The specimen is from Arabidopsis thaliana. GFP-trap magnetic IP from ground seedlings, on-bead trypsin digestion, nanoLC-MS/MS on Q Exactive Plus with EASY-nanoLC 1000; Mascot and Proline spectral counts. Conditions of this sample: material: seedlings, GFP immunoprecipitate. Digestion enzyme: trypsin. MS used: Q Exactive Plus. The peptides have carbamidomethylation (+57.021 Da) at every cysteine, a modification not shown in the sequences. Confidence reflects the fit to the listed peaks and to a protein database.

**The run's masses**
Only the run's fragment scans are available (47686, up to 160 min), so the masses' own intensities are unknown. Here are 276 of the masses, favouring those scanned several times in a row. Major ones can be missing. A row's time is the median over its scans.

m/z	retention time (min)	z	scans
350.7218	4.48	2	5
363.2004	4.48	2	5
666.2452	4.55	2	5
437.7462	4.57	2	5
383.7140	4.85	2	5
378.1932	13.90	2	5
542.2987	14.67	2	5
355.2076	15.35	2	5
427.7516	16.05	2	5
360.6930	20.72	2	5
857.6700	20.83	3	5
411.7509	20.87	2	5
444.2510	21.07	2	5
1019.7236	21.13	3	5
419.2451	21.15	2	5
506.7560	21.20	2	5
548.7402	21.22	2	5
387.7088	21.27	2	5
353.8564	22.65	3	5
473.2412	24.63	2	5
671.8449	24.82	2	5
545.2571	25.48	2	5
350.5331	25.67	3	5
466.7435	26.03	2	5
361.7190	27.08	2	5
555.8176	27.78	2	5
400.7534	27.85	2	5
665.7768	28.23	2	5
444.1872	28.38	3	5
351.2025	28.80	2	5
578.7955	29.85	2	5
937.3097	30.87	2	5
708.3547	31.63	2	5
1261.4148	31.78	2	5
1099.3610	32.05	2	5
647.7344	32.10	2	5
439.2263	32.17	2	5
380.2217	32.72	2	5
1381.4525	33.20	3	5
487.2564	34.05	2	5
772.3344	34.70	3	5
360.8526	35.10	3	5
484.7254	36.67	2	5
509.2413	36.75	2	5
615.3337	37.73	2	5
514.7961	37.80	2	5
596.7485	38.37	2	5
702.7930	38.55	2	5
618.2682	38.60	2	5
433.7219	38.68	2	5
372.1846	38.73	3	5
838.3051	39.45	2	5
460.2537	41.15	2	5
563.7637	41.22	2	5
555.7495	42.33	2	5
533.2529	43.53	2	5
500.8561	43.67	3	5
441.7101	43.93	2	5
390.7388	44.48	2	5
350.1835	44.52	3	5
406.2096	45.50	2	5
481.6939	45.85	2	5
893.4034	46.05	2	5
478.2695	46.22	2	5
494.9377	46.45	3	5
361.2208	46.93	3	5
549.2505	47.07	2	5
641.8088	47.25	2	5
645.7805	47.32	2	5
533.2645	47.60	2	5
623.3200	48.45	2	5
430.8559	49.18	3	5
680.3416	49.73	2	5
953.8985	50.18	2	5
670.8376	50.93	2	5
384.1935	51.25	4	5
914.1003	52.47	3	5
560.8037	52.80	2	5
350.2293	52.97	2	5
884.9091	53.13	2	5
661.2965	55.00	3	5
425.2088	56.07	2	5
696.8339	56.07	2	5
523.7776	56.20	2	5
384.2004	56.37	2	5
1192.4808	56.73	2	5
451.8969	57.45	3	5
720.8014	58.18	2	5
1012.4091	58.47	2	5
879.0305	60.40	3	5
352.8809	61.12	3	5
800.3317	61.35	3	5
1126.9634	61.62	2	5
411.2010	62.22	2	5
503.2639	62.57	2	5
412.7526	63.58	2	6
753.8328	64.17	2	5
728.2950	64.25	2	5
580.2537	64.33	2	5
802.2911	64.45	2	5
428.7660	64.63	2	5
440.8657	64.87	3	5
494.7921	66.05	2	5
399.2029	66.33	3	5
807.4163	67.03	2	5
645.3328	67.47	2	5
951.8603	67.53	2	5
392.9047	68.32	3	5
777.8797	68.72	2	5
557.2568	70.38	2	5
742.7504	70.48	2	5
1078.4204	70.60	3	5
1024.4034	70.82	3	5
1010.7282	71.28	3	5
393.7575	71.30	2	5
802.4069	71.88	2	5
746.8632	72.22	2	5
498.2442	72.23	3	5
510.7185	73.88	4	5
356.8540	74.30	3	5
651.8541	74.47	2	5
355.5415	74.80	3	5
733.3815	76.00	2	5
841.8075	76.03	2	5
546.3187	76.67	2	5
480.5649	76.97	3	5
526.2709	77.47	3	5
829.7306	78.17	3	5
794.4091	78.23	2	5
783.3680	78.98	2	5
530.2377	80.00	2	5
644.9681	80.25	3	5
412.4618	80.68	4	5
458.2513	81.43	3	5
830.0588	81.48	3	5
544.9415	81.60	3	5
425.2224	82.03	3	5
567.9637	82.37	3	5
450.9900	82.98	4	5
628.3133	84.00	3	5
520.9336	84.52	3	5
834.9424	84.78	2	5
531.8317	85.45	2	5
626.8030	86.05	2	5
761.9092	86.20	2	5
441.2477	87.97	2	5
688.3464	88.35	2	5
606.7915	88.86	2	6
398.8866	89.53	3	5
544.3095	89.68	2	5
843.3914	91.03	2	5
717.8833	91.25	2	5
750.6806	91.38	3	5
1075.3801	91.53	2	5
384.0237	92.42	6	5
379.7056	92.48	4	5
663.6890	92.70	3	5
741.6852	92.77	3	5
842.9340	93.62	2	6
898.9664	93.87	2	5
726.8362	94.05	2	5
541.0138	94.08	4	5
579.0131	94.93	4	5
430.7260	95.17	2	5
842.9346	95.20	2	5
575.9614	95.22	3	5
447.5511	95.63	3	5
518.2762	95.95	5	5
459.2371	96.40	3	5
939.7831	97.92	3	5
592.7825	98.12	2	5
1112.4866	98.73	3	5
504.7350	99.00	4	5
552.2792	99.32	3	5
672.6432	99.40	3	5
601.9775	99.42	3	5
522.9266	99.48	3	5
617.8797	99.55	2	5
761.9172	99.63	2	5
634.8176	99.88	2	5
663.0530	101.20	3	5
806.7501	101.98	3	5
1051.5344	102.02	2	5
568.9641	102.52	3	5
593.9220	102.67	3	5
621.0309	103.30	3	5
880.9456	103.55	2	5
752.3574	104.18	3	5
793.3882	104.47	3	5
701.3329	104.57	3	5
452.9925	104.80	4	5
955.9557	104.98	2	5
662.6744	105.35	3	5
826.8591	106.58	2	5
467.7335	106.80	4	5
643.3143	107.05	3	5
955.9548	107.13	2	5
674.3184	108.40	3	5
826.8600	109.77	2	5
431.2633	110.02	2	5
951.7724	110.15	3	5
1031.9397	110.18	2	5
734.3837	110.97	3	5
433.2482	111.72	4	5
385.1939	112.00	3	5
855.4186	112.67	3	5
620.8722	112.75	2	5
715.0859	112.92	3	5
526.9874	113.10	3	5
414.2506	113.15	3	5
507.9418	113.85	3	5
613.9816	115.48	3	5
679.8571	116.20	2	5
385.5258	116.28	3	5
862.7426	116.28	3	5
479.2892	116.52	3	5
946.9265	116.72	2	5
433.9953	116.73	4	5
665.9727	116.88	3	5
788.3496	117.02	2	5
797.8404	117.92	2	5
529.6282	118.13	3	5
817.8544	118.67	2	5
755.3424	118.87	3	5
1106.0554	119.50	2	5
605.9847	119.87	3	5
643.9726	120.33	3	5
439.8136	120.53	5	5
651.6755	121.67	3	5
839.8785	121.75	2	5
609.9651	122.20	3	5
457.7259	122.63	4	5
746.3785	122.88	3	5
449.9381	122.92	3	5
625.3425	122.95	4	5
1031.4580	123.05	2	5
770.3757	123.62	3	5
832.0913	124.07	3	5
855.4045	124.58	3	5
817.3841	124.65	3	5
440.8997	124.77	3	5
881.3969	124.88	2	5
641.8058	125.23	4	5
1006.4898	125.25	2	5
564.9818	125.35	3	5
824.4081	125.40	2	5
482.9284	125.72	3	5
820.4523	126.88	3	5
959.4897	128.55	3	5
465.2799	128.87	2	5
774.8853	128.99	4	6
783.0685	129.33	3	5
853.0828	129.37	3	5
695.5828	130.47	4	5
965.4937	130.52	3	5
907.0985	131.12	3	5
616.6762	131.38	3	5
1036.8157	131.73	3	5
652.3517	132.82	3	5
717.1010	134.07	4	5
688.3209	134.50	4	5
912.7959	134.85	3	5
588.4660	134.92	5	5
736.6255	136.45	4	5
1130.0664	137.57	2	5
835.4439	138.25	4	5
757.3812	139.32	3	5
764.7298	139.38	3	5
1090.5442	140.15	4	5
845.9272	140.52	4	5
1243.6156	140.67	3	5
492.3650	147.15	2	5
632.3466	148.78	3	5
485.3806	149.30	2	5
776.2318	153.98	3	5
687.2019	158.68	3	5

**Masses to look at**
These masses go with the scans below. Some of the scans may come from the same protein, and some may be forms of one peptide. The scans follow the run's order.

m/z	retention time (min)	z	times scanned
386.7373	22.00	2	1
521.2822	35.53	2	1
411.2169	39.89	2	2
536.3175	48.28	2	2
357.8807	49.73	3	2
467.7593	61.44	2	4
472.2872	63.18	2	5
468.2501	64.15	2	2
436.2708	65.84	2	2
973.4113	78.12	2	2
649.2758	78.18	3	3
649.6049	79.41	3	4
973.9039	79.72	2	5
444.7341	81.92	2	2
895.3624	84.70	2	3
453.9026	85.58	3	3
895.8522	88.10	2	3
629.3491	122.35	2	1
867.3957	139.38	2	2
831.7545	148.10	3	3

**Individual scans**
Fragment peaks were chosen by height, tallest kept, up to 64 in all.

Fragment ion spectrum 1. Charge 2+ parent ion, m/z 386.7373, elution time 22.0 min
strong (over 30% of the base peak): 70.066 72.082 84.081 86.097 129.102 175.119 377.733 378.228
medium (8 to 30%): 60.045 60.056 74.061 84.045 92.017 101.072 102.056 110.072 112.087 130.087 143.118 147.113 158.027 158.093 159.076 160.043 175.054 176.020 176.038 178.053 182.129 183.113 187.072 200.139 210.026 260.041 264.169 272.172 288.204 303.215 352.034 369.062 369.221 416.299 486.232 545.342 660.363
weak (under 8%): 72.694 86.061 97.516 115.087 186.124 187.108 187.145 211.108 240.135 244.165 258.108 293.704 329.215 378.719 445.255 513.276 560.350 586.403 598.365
Peak assignments: 175.119: y1, 303.215: y2, 416.299: y3, 586.403: y5, 293.704: y5^2, 187.072: b2, 258.108: b3, 158.093: y1-NH3, 159.076: a2, 377.733: precursor-H2O^2, 378.228: precursor-NH3^2, 72.082: Imm-V, 84.081: Imm-K-NH3, 86.097: Imm-L/I, 112.087: Imm-R-NH3
Shortlist: {"DAAVLKR": "uncertain"}
From: Small ribosomal subunit protein uS2c (rps2, P56797), if the peptide is right

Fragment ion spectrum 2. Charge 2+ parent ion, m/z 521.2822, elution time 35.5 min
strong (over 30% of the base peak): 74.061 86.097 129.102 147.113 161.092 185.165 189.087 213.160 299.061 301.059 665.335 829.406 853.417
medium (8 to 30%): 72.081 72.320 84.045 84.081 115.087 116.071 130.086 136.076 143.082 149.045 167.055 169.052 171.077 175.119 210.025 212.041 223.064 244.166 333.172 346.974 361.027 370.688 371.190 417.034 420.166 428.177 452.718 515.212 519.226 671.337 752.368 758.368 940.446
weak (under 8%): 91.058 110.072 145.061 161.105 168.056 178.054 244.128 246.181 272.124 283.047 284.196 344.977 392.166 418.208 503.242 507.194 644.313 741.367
Peak assignments: 147.113: y1, 244.166: y2, 671.337: y6, 758.368: y7, 829.406: y8, 213.160: b2, 284.196: b3, 129.102: y1-H2O, 130.086: y1-NH3, 185.165: a2, 428.177: int. PNTD, 72.081: Imm-V, 74.061: Imm-T, 84.081: Imm-K-NH3, 86.097: Imm-L/I
Shortlist: {"IVASPNTDPK": "secure"}
From: Serine/threonine protein phosphatase 2A 55 kDa regulatory subunit B' delta isoform (B'DELTA, Q9ZQY6)

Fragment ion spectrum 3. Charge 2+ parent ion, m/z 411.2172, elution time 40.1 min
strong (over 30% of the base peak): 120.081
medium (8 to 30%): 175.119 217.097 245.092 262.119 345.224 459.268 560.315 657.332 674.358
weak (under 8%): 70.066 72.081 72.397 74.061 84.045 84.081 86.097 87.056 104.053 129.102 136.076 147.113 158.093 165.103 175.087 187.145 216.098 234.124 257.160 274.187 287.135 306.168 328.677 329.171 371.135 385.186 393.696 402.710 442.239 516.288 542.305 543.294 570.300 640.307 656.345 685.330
Peak assignments: 175.119: y1, 274.187: y2, 345.224: y3, 459.268: y4, 560.315: y5, 674.358: y6, 262.119: b2, 158.093: y1-NH3, 257.160: y2-NH3, 442.239: y4-NH3, 542.305: y5-H2O, 543.294: y5-NH3, 656.345: y6-H2O, 657.332: y6-NH3, 328.677: y6-H2O^2, 329.171: y6-NH3^2, 245.092: b2-NH3, 234.124: a2, 216.098: int. NT, 287.135: int. TNA, 72.081: Imm-V, 74.061: Imm-T, 87.056: Imm-N, 120.081: Imm-F
Shortlist: {"FNTNAVR": "secure"}
From: 23.6 kDa heat shock protein, mitochondrial (HSP23.6, Q96331)

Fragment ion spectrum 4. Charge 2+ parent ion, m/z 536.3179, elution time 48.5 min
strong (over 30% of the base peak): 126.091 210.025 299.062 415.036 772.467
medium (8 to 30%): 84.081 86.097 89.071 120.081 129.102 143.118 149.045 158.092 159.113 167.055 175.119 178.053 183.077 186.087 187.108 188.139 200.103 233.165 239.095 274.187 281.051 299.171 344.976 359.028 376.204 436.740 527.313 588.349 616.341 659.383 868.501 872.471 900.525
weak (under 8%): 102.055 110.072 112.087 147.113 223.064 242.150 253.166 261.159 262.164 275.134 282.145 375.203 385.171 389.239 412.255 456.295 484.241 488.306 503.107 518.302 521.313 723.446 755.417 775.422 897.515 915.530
Peak assignments: 175.119: y1, 616.341: y6, 187.108: b2, 456.295: b4, 723.446: b7, 897.515: b9, 158.092: y1-NH3, 755.417: y7-NH3, 868.501: y8-NH3, 159.113: a2, 527.313: precursor-H2O^2, 86.097: Imm-L/I, 112.087: Imm-R-NH3
Shortlist: {"SVLRPAVSSR": "probable"}
From: 23.6 kDa heat shock protein, mitochondrial (HSP23.6, Q96331)
Likely interfering peptide: AQPSEAVLEK, charge 2, m/z 536.29; its peaks: 147.113: y1, 200.103: b2, 389.239: y3, 488.306: y4, 775.422: y7, 872.471: y8

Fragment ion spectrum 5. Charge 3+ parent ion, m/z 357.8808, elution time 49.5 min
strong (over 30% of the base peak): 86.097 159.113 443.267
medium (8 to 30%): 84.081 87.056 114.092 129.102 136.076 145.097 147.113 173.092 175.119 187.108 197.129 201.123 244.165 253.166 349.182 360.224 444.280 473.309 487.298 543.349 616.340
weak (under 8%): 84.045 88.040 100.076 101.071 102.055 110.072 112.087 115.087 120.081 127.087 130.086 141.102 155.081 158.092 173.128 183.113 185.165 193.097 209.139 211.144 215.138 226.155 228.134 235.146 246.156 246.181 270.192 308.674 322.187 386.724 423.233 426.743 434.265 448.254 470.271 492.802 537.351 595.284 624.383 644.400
Same neutral mass as scan 4, in a different charge state. Shared peaks include scan 4's b2, y1 and y6.
Peak assignments: 175.119: y1, 349.182: y3, 448.254: y4, 616.340: y6, 308.674: y6^2, 386.724: y7^2, 443.267: y8^2, 492.802: y9^2, 187.108: b2, 624.383: b6, 158.092: y1-NH3, 434.265: y8-H2O^2, 159.113: a2, 270.192: int. LR, 86.097: Imm-L/I, 112.087: Imm-R-NH3
Shortlist: {"SVLRPAVSSR": "secure"}
From: 23.6 kDa heat shock protein, mitochondrial (HSP23.6, Q96331)

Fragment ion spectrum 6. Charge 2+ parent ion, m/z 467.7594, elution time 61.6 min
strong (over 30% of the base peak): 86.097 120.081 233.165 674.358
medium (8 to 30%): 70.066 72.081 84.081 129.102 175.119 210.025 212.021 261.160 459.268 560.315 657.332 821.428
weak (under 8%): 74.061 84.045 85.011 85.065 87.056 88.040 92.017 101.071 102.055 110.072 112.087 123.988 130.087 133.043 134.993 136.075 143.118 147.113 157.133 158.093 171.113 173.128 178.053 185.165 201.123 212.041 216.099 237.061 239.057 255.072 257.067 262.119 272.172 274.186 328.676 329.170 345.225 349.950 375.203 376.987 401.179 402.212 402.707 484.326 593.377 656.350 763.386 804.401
Relative to scan 3, this peptide measures about 113.08 Da heavier. Recurring here: scan 3's y1, y2, y3, y4, y5 and y6. Moved by the same mass: that scan's b2 to 375.203 (b3 here).
Peak assignments: 175.119: y1, 274.186: y2, 345.225: y3, 459.268: y4, 560.315: y5, 674.358: y6, 821.428: y7, 261.160: b2, 375.203: b3, 158.093: y1-NH3, 656.350: y6-H2O, 657.332: y6-NH3, 328.676: y6-H2O^2, 329.170: y6-NH3^2, 804.401: y7-NH3, 402.212: y7-H2O^2, 402.707: y7-NH3^2, 233.165: a2, 143.118: int. AV-CO, 171.113: int. AV, 216.099: int. NT, 262.119: int. FN, 401.179: int. NTNA, 72.081: Imm-V, 74.061: Imm-T, 86.097: Imm-L/I, 87.056: Imm-N, 112.087: Imm-R-NH3, 120.081: Imm-F
Shortlist: {"LFNTNAVR": "secure"}
From: 23.6 kDa heat shock protein, mitochondrial (HSP23.6, Q96331)

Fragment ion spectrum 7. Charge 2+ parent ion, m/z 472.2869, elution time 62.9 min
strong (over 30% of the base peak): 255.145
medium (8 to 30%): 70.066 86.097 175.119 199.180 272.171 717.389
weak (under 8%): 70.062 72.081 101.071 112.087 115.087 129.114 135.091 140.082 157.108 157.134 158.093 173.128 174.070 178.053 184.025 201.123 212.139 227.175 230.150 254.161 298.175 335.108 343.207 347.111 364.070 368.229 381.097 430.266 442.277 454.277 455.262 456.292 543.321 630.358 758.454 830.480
Peak assignments: 175.119: y1, 272.171: y2, 343.207: y3, 456.292: y4, 543.321: y5, 630.358: y6, 717.389: y7, 830.480: y8, 227.175: b2, 157.108: y1-H2O, 158.093: y1-NH3, 254.161: y2-H2O, 255.145: y2-NH3, 199.180: a2, 173.128: int. LS-CO, 201.123: int. LS, 70.066: Imm-P, 86.097: Imm-L/I, 112.087: Imm-R-NH3, 129.114: Imm-R
Shortlist: {"LLSSSIAPR": "probable"}
From: 23.6 kDa heat shock protein, mitochondrial (HSP23.6, Q96331)

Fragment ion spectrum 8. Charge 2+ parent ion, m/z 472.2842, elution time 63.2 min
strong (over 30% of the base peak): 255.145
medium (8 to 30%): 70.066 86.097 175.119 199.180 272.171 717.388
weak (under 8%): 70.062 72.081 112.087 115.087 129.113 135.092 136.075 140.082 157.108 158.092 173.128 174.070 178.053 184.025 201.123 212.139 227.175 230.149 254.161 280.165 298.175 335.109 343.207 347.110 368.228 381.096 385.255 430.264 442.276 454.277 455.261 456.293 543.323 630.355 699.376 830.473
Same precursor as scan 7 and at about the same time. Recurring here: scan 7's y1, y2, y3, y4, y5, y6, y7 and y8.
Peak assignments: 175.119: y1, 272.171: y2, 343.207: y3, 456.293: y4, 543.323: y5, 630.355: y6, 717.388: y7, 830.473: y8, 227.175: b2, 157.108: y1-H2O, 158.092: y1-NH3, 254.161: y2-H2O, 255.145: y2-NH3, 699.376: y7-H2O, 199.180: a2, 173.128: int. LS-CO, 201.123: int. LS, 70.066: Imm-P, 86.097: Imm-L/I, 112.087: Imm-R-NH3, 129.113: Imm-R
Shortlist: {"LLSSSIAPR": "secure"}
From: 23.6 kDa heat shock protein, mitochondrial (HSP23.6, Q96331)

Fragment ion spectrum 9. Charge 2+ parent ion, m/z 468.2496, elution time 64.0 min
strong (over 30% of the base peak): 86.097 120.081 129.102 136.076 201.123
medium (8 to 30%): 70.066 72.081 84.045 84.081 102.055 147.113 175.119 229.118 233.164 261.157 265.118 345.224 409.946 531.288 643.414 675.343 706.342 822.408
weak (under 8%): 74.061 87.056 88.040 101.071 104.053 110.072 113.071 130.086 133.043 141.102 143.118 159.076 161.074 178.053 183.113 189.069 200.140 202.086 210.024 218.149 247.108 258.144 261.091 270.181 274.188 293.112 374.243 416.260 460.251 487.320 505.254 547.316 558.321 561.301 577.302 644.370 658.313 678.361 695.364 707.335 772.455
Relative to scan 6, the neutral mass is about 0.98 Da heavier. Recurring here: that scan's b2, y1, y2 and y3. Moved by the same mass: that scan's y4 to 460.251, y5 to 561.301, y6 to 675.343, y7 to 822.408.
Peak assignments: 175.119: y1, 274.188: y2, 345.224: y3, 460.251: y4, 561.301: y5, 675.343: y6, 822.408: y7, 261.157: b2, 658.313: y6-NH3, 233.164: a2, 72.081: Imm-V, 74.061: Imm-T, 86.097: Imm-L/I, 87.056: Imm-N, 120.081: Imm-F
Shortlist: {"LFNTN[+0.9840]AVR": "secure"}
From: 23.6 kDa heat shock protein, mitochondrial (HSP23.6, Q96331)

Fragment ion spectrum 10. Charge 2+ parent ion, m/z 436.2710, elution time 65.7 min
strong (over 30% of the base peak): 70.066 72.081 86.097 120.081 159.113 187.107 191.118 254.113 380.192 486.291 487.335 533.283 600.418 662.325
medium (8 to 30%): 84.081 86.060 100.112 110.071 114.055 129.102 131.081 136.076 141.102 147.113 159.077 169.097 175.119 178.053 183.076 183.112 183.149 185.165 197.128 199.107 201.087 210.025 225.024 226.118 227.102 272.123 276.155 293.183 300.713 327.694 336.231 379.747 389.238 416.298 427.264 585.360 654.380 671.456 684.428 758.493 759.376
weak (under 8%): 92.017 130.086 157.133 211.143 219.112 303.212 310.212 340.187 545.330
Peak assignments: 175.119: y1, 303.212: y2, 416.298: y3, 487.335: y4, 600.418: y5, 300.713: y5^2, 671.456: y6, 336.231: y6^2, 758.493: y7, 379.747: y7^2, 114.055: b1, 201.087: b2, 272.123: b3, 183.076: b2-H2O, 254.113: b3-H2O, 86.060: a1, 427.264: precursor-H2O^2, 84.081: Imm-K-NH3, 86.097: Imm-L/I
Shortlist: {"[+42.0106]-ASALALKR": "secure"}
From: 23.6 kDa heat shock protein, mitochondrial (HSP23.6, Q96331)
Likely interfering peptide: IPEGFGPR, charge 2, m/z 436.73; its peaks: 211.143: b2, 340.187: b3, 533.283: y5, 662.325: y6, 759.376: y7

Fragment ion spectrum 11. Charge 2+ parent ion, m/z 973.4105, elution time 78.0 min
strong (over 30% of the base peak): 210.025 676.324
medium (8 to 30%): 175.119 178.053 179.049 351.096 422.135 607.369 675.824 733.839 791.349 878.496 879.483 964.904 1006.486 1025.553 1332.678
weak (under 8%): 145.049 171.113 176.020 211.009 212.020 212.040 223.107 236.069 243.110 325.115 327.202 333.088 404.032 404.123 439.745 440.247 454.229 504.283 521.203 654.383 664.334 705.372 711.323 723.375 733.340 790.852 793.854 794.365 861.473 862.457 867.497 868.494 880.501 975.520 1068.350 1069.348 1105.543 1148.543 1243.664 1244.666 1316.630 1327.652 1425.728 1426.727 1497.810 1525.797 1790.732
Peak assignments: 175.119: y1, 607.369: y4, 878.496: y7, 675.824: y12^2, 733.340: y13^2, 790.852: y14^2, 1068.350: b10, 705.372: y5-NH3, 223.107: a2, 964.904: precursor-NH3^2, 1069.348: b10 M+1
Shortlist: {"SYDDDGENGDGVDLYRR": "probable"}
From: 23.6 kDa heat shock protein, mitochondrial (HSP23.6, Q96331)

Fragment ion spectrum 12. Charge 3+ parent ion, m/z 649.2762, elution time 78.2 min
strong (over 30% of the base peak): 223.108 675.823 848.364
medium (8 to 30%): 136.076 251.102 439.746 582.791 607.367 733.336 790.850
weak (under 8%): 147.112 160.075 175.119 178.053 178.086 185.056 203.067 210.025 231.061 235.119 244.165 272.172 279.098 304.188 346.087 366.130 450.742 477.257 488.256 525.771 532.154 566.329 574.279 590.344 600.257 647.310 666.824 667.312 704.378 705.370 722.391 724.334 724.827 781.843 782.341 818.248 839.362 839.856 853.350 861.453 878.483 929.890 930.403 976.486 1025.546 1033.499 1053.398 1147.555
The same neutral mass as scan 11, in a different charge state and at about the same time. Shared peaks include scan 11's y1, y4, y7, y12^2, y13^2 and y14^2.
Peak assignments: 175.119: y1, 607.367: y4, 304.188: y4^2, 722.391: y5, 878.483: y7, 439.746: y7^2, 525.771: y9^2, 582.791: y10^2, 647.310: y11^2, 675.823: y12^2, 733.336: y13^2, 790.850: y14^2, 848.364: y15^2, 929.890: y16^2, 251.102: b2, 366.130: b3, 477.257: y3-NH3, 590.344: y4-NH3, 704.378: y5-H2O, 705.370: y5-NH3, 861.453: y7-NH3, 976.486: y8-NH3, 488.256: y8-H2O^2, 1033.499: y9-NH3, 1147.555: y10-NH3, 574.279: y10-NH3^2, 666.824: y12-H2O^2, 667.312: y12-NH3^2, 724.334: y13-H2O^2, 724.827: y13-NH3^2, 781.843: y14-H2O^2, 782.341: y14-NH3^2, 839.362: y15-H2O^2, 839.856: y15-NH3^2, 223.108: a2, 203.067: int. DD-CO, 231.061: int. DD, 279.098: int. YD, 346.087: int. DDD, 136.076: Imm-Y
Shortlist: {"SYDDDGENGDGVDLYRR": "secure"}
From: 23.6 kDa heat shock protein, mitochondrial (HSP23.6, Q96331)

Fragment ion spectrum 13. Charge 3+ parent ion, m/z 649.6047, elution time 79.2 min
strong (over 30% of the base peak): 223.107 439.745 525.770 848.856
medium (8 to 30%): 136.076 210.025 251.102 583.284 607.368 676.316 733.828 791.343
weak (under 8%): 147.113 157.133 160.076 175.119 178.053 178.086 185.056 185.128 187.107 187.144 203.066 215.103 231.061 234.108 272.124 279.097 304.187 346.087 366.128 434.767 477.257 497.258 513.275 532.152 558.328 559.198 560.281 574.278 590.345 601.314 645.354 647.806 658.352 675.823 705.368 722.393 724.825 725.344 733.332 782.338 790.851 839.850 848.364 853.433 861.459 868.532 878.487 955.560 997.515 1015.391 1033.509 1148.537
Relative to scan 12, this peptide measures about 0.99 Da heavier. Shared peaks include scan 12's b3, y1, y4, y4^2, y5, y7, y7^2 and y9^2. Moved by the same mass, divided by the ion's charge: scan 12's y10^2 to 583.284, y11^2 to 647.806, y12^2 to 676.316, y13^2 to 733.828, y14^2 to 791.343.
Peak assignments: 175.119: y1, 607.368: y4, 304.187: y4^2, 722.393: y5, 878.487: y7, 439.745: y7^2, 497.258: y8^2, 525.770: y9^2, 583.284: y10^2, 647.806: y11^2, 676.316: y12^2, 733.828: y13^2, 791.343: y14^2, 848.856: y15^2, 251.102: b2, 366.128: b3, 477.257: y3-NH3, 590.345: y4-NH3, 705.368: y5-NH3, 861.459: y7-NH3, 1033.509: y9-NH3, 1148.537: y10-NH3, 574.278: y10-H2O^2, 724.825: y13-H2O^2, 782.338: y14-H2O^2, 839.850: y15-H2O^2, 223.107: a2, 187.107: int. VD-CO, 203.066: int. DD-CO, 215.103: int. VD, 231.061: int. DD, 272.124: int. DGV, 279.097: int. YD, 346.087: int. DDD, 136.076: Imm-Y
Shortlist: {"SYDDDGEN[+0.9840]GDGVDLYRR": "secure"}
From: 23.6 kDa heat shock protein, mitochondrial (HSP23.6, Q96331)

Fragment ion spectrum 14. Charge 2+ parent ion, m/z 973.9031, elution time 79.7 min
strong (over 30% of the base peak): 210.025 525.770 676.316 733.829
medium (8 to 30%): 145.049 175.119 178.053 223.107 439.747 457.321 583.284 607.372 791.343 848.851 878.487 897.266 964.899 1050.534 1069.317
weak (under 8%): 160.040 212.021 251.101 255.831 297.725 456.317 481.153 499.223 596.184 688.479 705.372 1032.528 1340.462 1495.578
Same neutral mass as scan 13, in a different charge state and at about the same time. The peaks in common include that scan's y4, y7, y9^2, y10^2, y12^2, y13^2, y14^2 and y15^2.
Peak assignments: 175.119: y1, 607.372: y4, 878.487: y7, 1050.534: y9, 525.770: y9^2, 583.284: y10^2, 676.316: y12^2, 733.829: y13^2, 791.343: y14^2, 848.851: y15^2, 251.101: b2, 481.153: b4, 596.184: b5, 897.266: b8, 1069.317: b10, 705.372: y5-NH3, 1032.528: y9-H2O, 223.107: a2, 964.899: precursor-H2O^2
Shortlist: {"SYDDDGEN[+0.9840]GDGVDLYRR": "secure"}
From: 23.6 kDa heat shock protein, mitochondrial (HSP23.6, Q96331)

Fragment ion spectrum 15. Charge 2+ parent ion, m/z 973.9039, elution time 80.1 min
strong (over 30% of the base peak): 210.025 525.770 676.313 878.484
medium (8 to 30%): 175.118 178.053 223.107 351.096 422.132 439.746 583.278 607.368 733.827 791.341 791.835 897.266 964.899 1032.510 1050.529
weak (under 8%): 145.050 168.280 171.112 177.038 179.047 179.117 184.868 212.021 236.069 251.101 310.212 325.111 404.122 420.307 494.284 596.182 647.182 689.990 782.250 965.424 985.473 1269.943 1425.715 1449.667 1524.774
Same neutral mass as scan 13, at another charge. Recurring here: scan 13's y1, y4, y7, y9^2, y10^2, y12^2, y13^2 and y14^2.
Peak assignments: 175.118: y1, 494.284: y3, 607.368: y4, 878.484: y7, 1050.529: y9, 525.770: y9^2, 583.278: y10^2, 676.313: y12^2, 733.827: y13^2, 791.341: y14^2, 251.101: b2, 596.182: b5, 782.250: b7, 897.266: b8, 1032.510: y9-H2O, 223.107: a2, 964.899: precursor-H2O^2
Shortlist: {"SYDDDGEN[+0.9840]GDGVDLYRR": "secure"}
From: 23.6 kDa heat shock protein, mitochondrial (HSP23.6, Q96331)

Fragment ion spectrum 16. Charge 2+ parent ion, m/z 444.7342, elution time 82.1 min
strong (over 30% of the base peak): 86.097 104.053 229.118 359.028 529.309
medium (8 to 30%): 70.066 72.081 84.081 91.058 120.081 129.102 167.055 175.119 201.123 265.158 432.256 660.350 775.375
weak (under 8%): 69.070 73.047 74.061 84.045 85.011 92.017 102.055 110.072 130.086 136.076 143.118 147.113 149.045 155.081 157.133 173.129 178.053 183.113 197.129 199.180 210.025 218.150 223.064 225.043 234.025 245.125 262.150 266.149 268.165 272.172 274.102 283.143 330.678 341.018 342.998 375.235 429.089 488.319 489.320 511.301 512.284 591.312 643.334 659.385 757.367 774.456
Peak assignments: 175.119: y1, 262.150: y2, 375.235: y3, 432.256: y4, 529.309: y5, 265.158: y5^2, 660.350: y6, 330.678: y6^2, 775.375: y7, 229.118: b2, 245.125: y2-NH3, 511.301: y5-H2O, 512.284: y5-NH3, 757.367: y7-H2O, 201.123: a2, 155.081: int. PG, 268.165: int. PGL, 70.066: Imm-P, 86.097: Imm-L/I, 104.053: Imm-M
Shortlist: {"IDMPGLSR": "secure"}
From: 23.6 kDa heat shock protein, mitochondrial (HSP23.6, Q96331) (or a close relative)

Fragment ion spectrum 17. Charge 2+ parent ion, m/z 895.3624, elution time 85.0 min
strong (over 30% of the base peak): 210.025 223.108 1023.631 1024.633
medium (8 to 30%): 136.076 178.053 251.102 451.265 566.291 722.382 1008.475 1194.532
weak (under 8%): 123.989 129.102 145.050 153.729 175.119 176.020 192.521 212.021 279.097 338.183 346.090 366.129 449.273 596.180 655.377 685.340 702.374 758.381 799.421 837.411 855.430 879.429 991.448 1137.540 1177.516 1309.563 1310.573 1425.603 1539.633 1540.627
Compared with scan 12, the neutral mass is about 156.10 Da lighter. The peaks in common include scan 12's b2, b3 and y1. Shifted by that mass: scan 12's y4 to 451.265 (y3 here), y5 to 566.291 (y4 here), y7 to 722.382 (y6 here).
Peak assignments: 175.119: y1, 338.183: y2, 451.265: y3, 566.291: y4, 722.382: y6, 837.411: y7, 1008.475: y9, 1194.532: y11, 1309.563: y12, 1539.633: y14, 251.102: b2, 366.129: b3, 596.180: b5, 991.448: y9-NH3, 1177.516: y11-NH3, 223.108: a2, 346.090: int. DDD, 136.076: Imm-Y, 1310.573: y12 M+1, 1540.627: y14 M+1
Shortlist: {"SYDDDGENGDGVDLYR": "secure"}
From: 23.6 kDa heat shock protein, mitochondrial (HSP23.6, Q96331)

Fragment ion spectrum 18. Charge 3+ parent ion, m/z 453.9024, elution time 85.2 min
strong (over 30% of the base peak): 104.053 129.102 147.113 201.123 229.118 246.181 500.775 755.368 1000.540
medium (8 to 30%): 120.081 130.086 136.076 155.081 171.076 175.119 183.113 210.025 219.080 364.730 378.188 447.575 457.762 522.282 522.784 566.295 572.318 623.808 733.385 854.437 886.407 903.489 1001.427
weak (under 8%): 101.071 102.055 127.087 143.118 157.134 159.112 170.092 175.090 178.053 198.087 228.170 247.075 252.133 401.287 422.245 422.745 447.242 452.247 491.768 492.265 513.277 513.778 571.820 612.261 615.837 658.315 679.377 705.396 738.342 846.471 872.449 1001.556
Relative to scan 16, this peptide measures about 471.23 Da heavier. Recurring here: that scan's b2. Shifted by that mass, divided by the ion's charge: scan 16's y2 to 733.385 (y6 here), y3 to 846.471 (y7 here), y4 to 903.489 (y8 here), y5 to 1000.540 (y9 here), y5^2 to 500.775 (y9^2 here).
Peak assignments: 147.113: y1, 246.181: y2, 733.385: y6, 846.471: y7, 903.489: y8, 452.247: y8^2, 1000.540: y9, 500.775: y9^2, 566.295: y10^2, 623.808: y11^2, 229.118: b2, 129.102: y1-H2O, 130.086: y1-NH3, 228.170: y2-H2O, 491.768: y9-H2O^2, 492.265: y9-NH3^2, 201.123: a2, 127.087: int. PG-CO, 155.081: int. PG, 219.080: int. DM-CO, 247.075: int. DM, 102.055: Imm-E, 104.053: Imm-M
Shortlist: {"IDMPGLSREDVK": "secure"}
From: 23.6 kDa heat shock protein, mitochondrial (HSP23.6, Q96331) (or a close relative)

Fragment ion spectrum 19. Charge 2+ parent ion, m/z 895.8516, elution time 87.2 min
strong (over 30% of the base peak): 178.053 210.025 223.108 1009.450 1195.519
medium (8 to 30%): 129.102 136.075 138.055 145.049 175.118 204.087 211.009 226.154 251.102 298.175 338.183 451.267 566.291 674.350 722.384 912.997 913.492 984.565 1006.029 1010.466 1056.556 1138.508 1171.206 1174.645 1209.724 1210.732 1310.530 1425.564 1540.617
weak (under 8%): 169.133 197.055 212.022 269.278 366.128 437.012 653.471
Against scan 17, this peptide measures about 0.98 Da heavier. Recurring here: that scan's b2, b3, y1, y2, y3, y4 and y6. Shifted by that mass: that scan's y9 to 1009.450, y11 to 1195.519, y12 to 1310.530, y14 to 1540.617.
Peak assignments: 175.118: y1, 338.183: y2, 451.267: y3, 566.291: y4, 722.384: y6, 1009.450: y9, 1138.508: y10, 1195.519: y11, 1310.530: y12, 1425.564: y13, 1540.617: y14, 251.102: b2, 366.128: b3, 223.108: a2, 136.075: Imm-Y
Shortlist: {"SYDDDGEN[+0.9840]GDGVDLYR": "probable"}
From: 23.6 kDa heat shock protein, mitochondrial (HSP23.6, Q96331)

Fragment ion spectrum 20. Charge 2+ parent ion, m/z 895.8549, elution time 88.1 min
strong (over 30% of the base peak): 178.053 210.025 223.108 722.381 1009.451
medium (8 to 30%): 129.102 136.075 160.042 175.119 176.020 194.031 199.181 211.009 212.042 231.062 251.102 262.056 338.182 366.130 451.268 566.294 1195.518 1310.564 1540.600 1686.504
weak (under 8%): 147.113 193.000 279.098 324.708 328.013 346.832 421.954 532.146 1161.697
The same precursor as scan 19. Recurring here: scan 19's y1, y2, y3, y4, y6, y9, y11 and y14.
Peak assignments: 175.119: y1, 338.182: y2, 451.268: y3, 566.294: y4, 722.381: y6, 1009.451: y9, 1195.518: y11, 1310.564: y12, 1540.600: y14, 251.102: b2, 366.130: b3, 223.108: a2, 231.062: int. DD, 279.098: int. YD, 136.075: Imm-Y
Shortlist: {"SYDDDGEN[+0.9840]GDGVDLYR": "probable"}
From: 23.6 kDa heat shock protein, mitochondrial (HSP23.6, Q96331)

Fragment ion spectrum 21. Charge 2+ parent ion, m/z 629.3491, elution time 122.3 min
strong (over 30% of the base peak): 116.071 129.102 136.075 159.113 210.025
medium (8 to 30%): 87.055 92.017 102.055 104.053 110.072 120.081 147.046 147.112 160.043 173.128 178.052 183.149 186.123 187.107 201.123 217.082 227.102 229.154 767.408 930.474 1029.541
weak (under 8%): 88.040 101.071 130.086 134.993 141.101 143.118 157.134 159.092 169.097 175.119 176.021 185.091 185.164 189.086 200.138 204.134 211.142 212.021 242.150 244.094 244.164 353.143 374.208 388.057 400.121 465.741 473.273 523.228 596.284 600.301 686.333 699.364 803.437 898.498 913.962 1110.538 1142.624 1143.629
Peak assignments: 116.071: y1, 229.154: y2, 200.138: b2, 767.408: b7, 930.474: b8, 465.741: b8^2, 1029.541: b9, 1142.624: b10, 211.142: y2-H2O, 473.273: y4-H2O, 374.208: int. PLY, 600.301: int. PEPLY, 102.055: Imm-E, 104.053: Imm-M, 136.075: Imm-Y, 1143.629: b10 M+1
Shortlist: {"AKMPEPLYVLP": "secure"}
From: Phytanoyl-CoA dioxygenase (PAHX, Q9ZVF6)

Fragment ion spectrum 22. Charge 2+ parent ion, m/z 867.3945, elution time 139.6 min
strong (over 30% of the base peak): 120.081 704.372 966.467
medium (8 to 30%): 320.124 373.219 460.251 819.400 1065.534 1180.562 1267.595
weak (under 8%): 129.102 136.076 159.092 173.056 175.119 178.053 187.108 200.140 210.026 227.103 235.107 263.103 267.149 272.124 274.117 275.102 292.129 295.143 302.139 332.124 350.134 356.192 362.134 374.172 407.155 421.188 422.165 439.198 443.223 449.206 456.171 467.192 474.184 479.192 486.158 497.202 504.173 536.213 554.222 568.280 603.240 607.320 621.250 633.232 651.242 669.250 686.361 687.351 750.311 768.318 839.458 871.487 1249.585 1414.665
Peak assignments: 175.119: y1, 373.219: y3, 460.251: y4, 607.320: y5, 704.372: y6, 819.400: y7, 966.467: y8, 1065.534: y9, 1180.562: y10, 1267.595: y11, 1414.665: y12, 173.056: b2, 320.124: b3, 467.192: b4, 554.222: b5, 669.250: b6, 768.318: b7, 356.192: y3-NH3, 443.223: y4-NH3, 686.361: y6-H2O, 687.351: y6-NH3, 1249.585: y11-H2O, 536.213: b5-H2O, 651.242: b6-H2O, 750.311: b7-H2O, 292.129: a3, 439.198: a4, 235.107: int. FS, 263.103: int. DF, 267.149: int. FF-CO, 295.143: int. FF, 332.124: int. FSD-H2O, 350.134: int. FSD, 449.206: int. FSDV, 497.202: int. DFFS, 120.081: Imm-F
Shortlist: {"GDFFSDVFDPFSPTR": "secure"}
From: 23.6 kDa heat shock protein, mitochondrial (HSP23.6, Q96331)

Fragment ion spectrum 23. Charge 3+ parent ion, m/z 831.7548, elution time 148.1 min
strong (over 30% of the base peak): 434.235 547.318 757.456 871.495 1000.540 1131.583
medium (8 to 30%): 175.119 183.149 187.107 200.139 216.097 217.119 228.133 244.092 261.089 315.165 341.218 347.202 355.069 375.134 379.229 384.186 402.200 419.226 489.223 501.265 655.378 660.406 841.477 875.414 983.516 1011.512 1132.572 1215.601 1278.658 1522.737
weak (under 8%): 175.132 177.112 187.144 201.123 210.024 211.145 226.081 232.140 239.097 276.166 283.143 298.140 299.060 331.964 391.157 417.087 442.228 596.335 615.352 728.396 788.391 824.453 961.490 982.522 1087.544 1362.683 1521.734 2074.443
Peak assignments: 175.119: y1, 276.166: y2, 347.202: y3, 434.235: y4, 547.318: y5, 660.406: y6, 757.456: y7, 379.229: y7^2, 871.495: y8, 1000.540: y9, 1131.583: y10, 1278.658: y11, 1521.734: y13, 187.107: b2, 402.200: b4, 501.265: b5, 728.396: b7, 841.477: b8, 1087.544: b10, 1215.601: b11, 1362.683: b12, 982.522: y9-H2O, 983.516: y9-NH3, 384.186: b4-H2O, 596.335: b6-H2O, 824.453: b8-NH3, 183.149: int. PL-CO, 200.139: int. QV-CO, 201.123: int. LS, 211.145: int. PL, 216.097: int. SQ, 228.133: int. QV, 244.092: int. DQ, 261.089: int. ME, 315.165: int. VSQ, 341.218: int. QVL, 375.134: int. MDQ, 1522.737: y13 M+1
Shortlist: {"SVSQVLNLMDQFMENPLLSATR": "secure"}
From: 23.6 kDa heat shock protein, mitochondrial (HSP23.6, Q96331)

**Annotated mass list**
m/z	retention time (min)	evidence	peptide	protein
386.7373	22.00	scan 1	DAAVLKR (uncertain)	rps2, if the peptide is right
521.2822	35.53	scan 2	IVASPNTDPK	B'DELTA
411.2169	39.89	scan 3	FNTNAVR	HSP23.6
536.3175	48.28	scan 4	SVLRPAVSSR	HSP23.6
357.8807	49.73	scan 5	SVLRPAVSSR	HSP23.6
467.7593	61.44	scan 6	LFNTNAVR	HSP23.6
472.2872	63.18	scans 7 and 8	LLSSSIAPR	HSP23.6
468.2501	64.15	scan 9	LFNTN[+0.9840]AVR	HSP23.6
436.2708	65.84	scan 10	[+42.0106]-ASALALKR	HSP23.6
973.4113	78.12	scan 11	SYDDDGENGDGVDLYRR	HSP23.6
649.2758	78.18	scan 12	SYDDDGENGDGVDLYRR	HSP23.6
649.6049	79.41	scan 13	SYDDDGEN[+0.9840]GDGVDLYRR	HSP23.6
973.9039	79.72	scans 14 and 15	SYDDDGEN[+0.9840]GDGVDLYRR	HSP23.6
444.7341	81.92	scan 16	IDMPGLSR	HSP23.6 (or a close relative)
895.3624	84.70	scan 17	SYDDDGENGDGVDLYR	HSP23.6
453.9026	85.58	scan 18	IDMPGLSREDVK	HSP23.6 (or a close relative)
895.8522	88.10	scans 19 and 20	SYDDDGEN[+0.9840]GDGVDLYR	HSP23.6
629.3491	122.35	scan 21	AKMPEPLYVLP	PAHX
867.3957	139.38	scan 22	GDFFSDVFDPFSPTR	HSP23.6
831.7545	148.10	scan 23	SVSQVLNLMDQFMENPLLSATR	HSP23.6

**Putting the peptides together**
- Scans 3, 4, 5, 6, 7, 8, 9, 10, 11, 12, 13, 14, 15, 16, 17, 18, 19, 20, 22 and 23: 11 peptides of 23.6 kDa heat shock protein, mitochondrial (HSP23.6, Q96331). These scans cover residues 2-18, 21-55, 62-98 and 122-133 of its 210 residues. 2 of the peptides could also come from a close relative.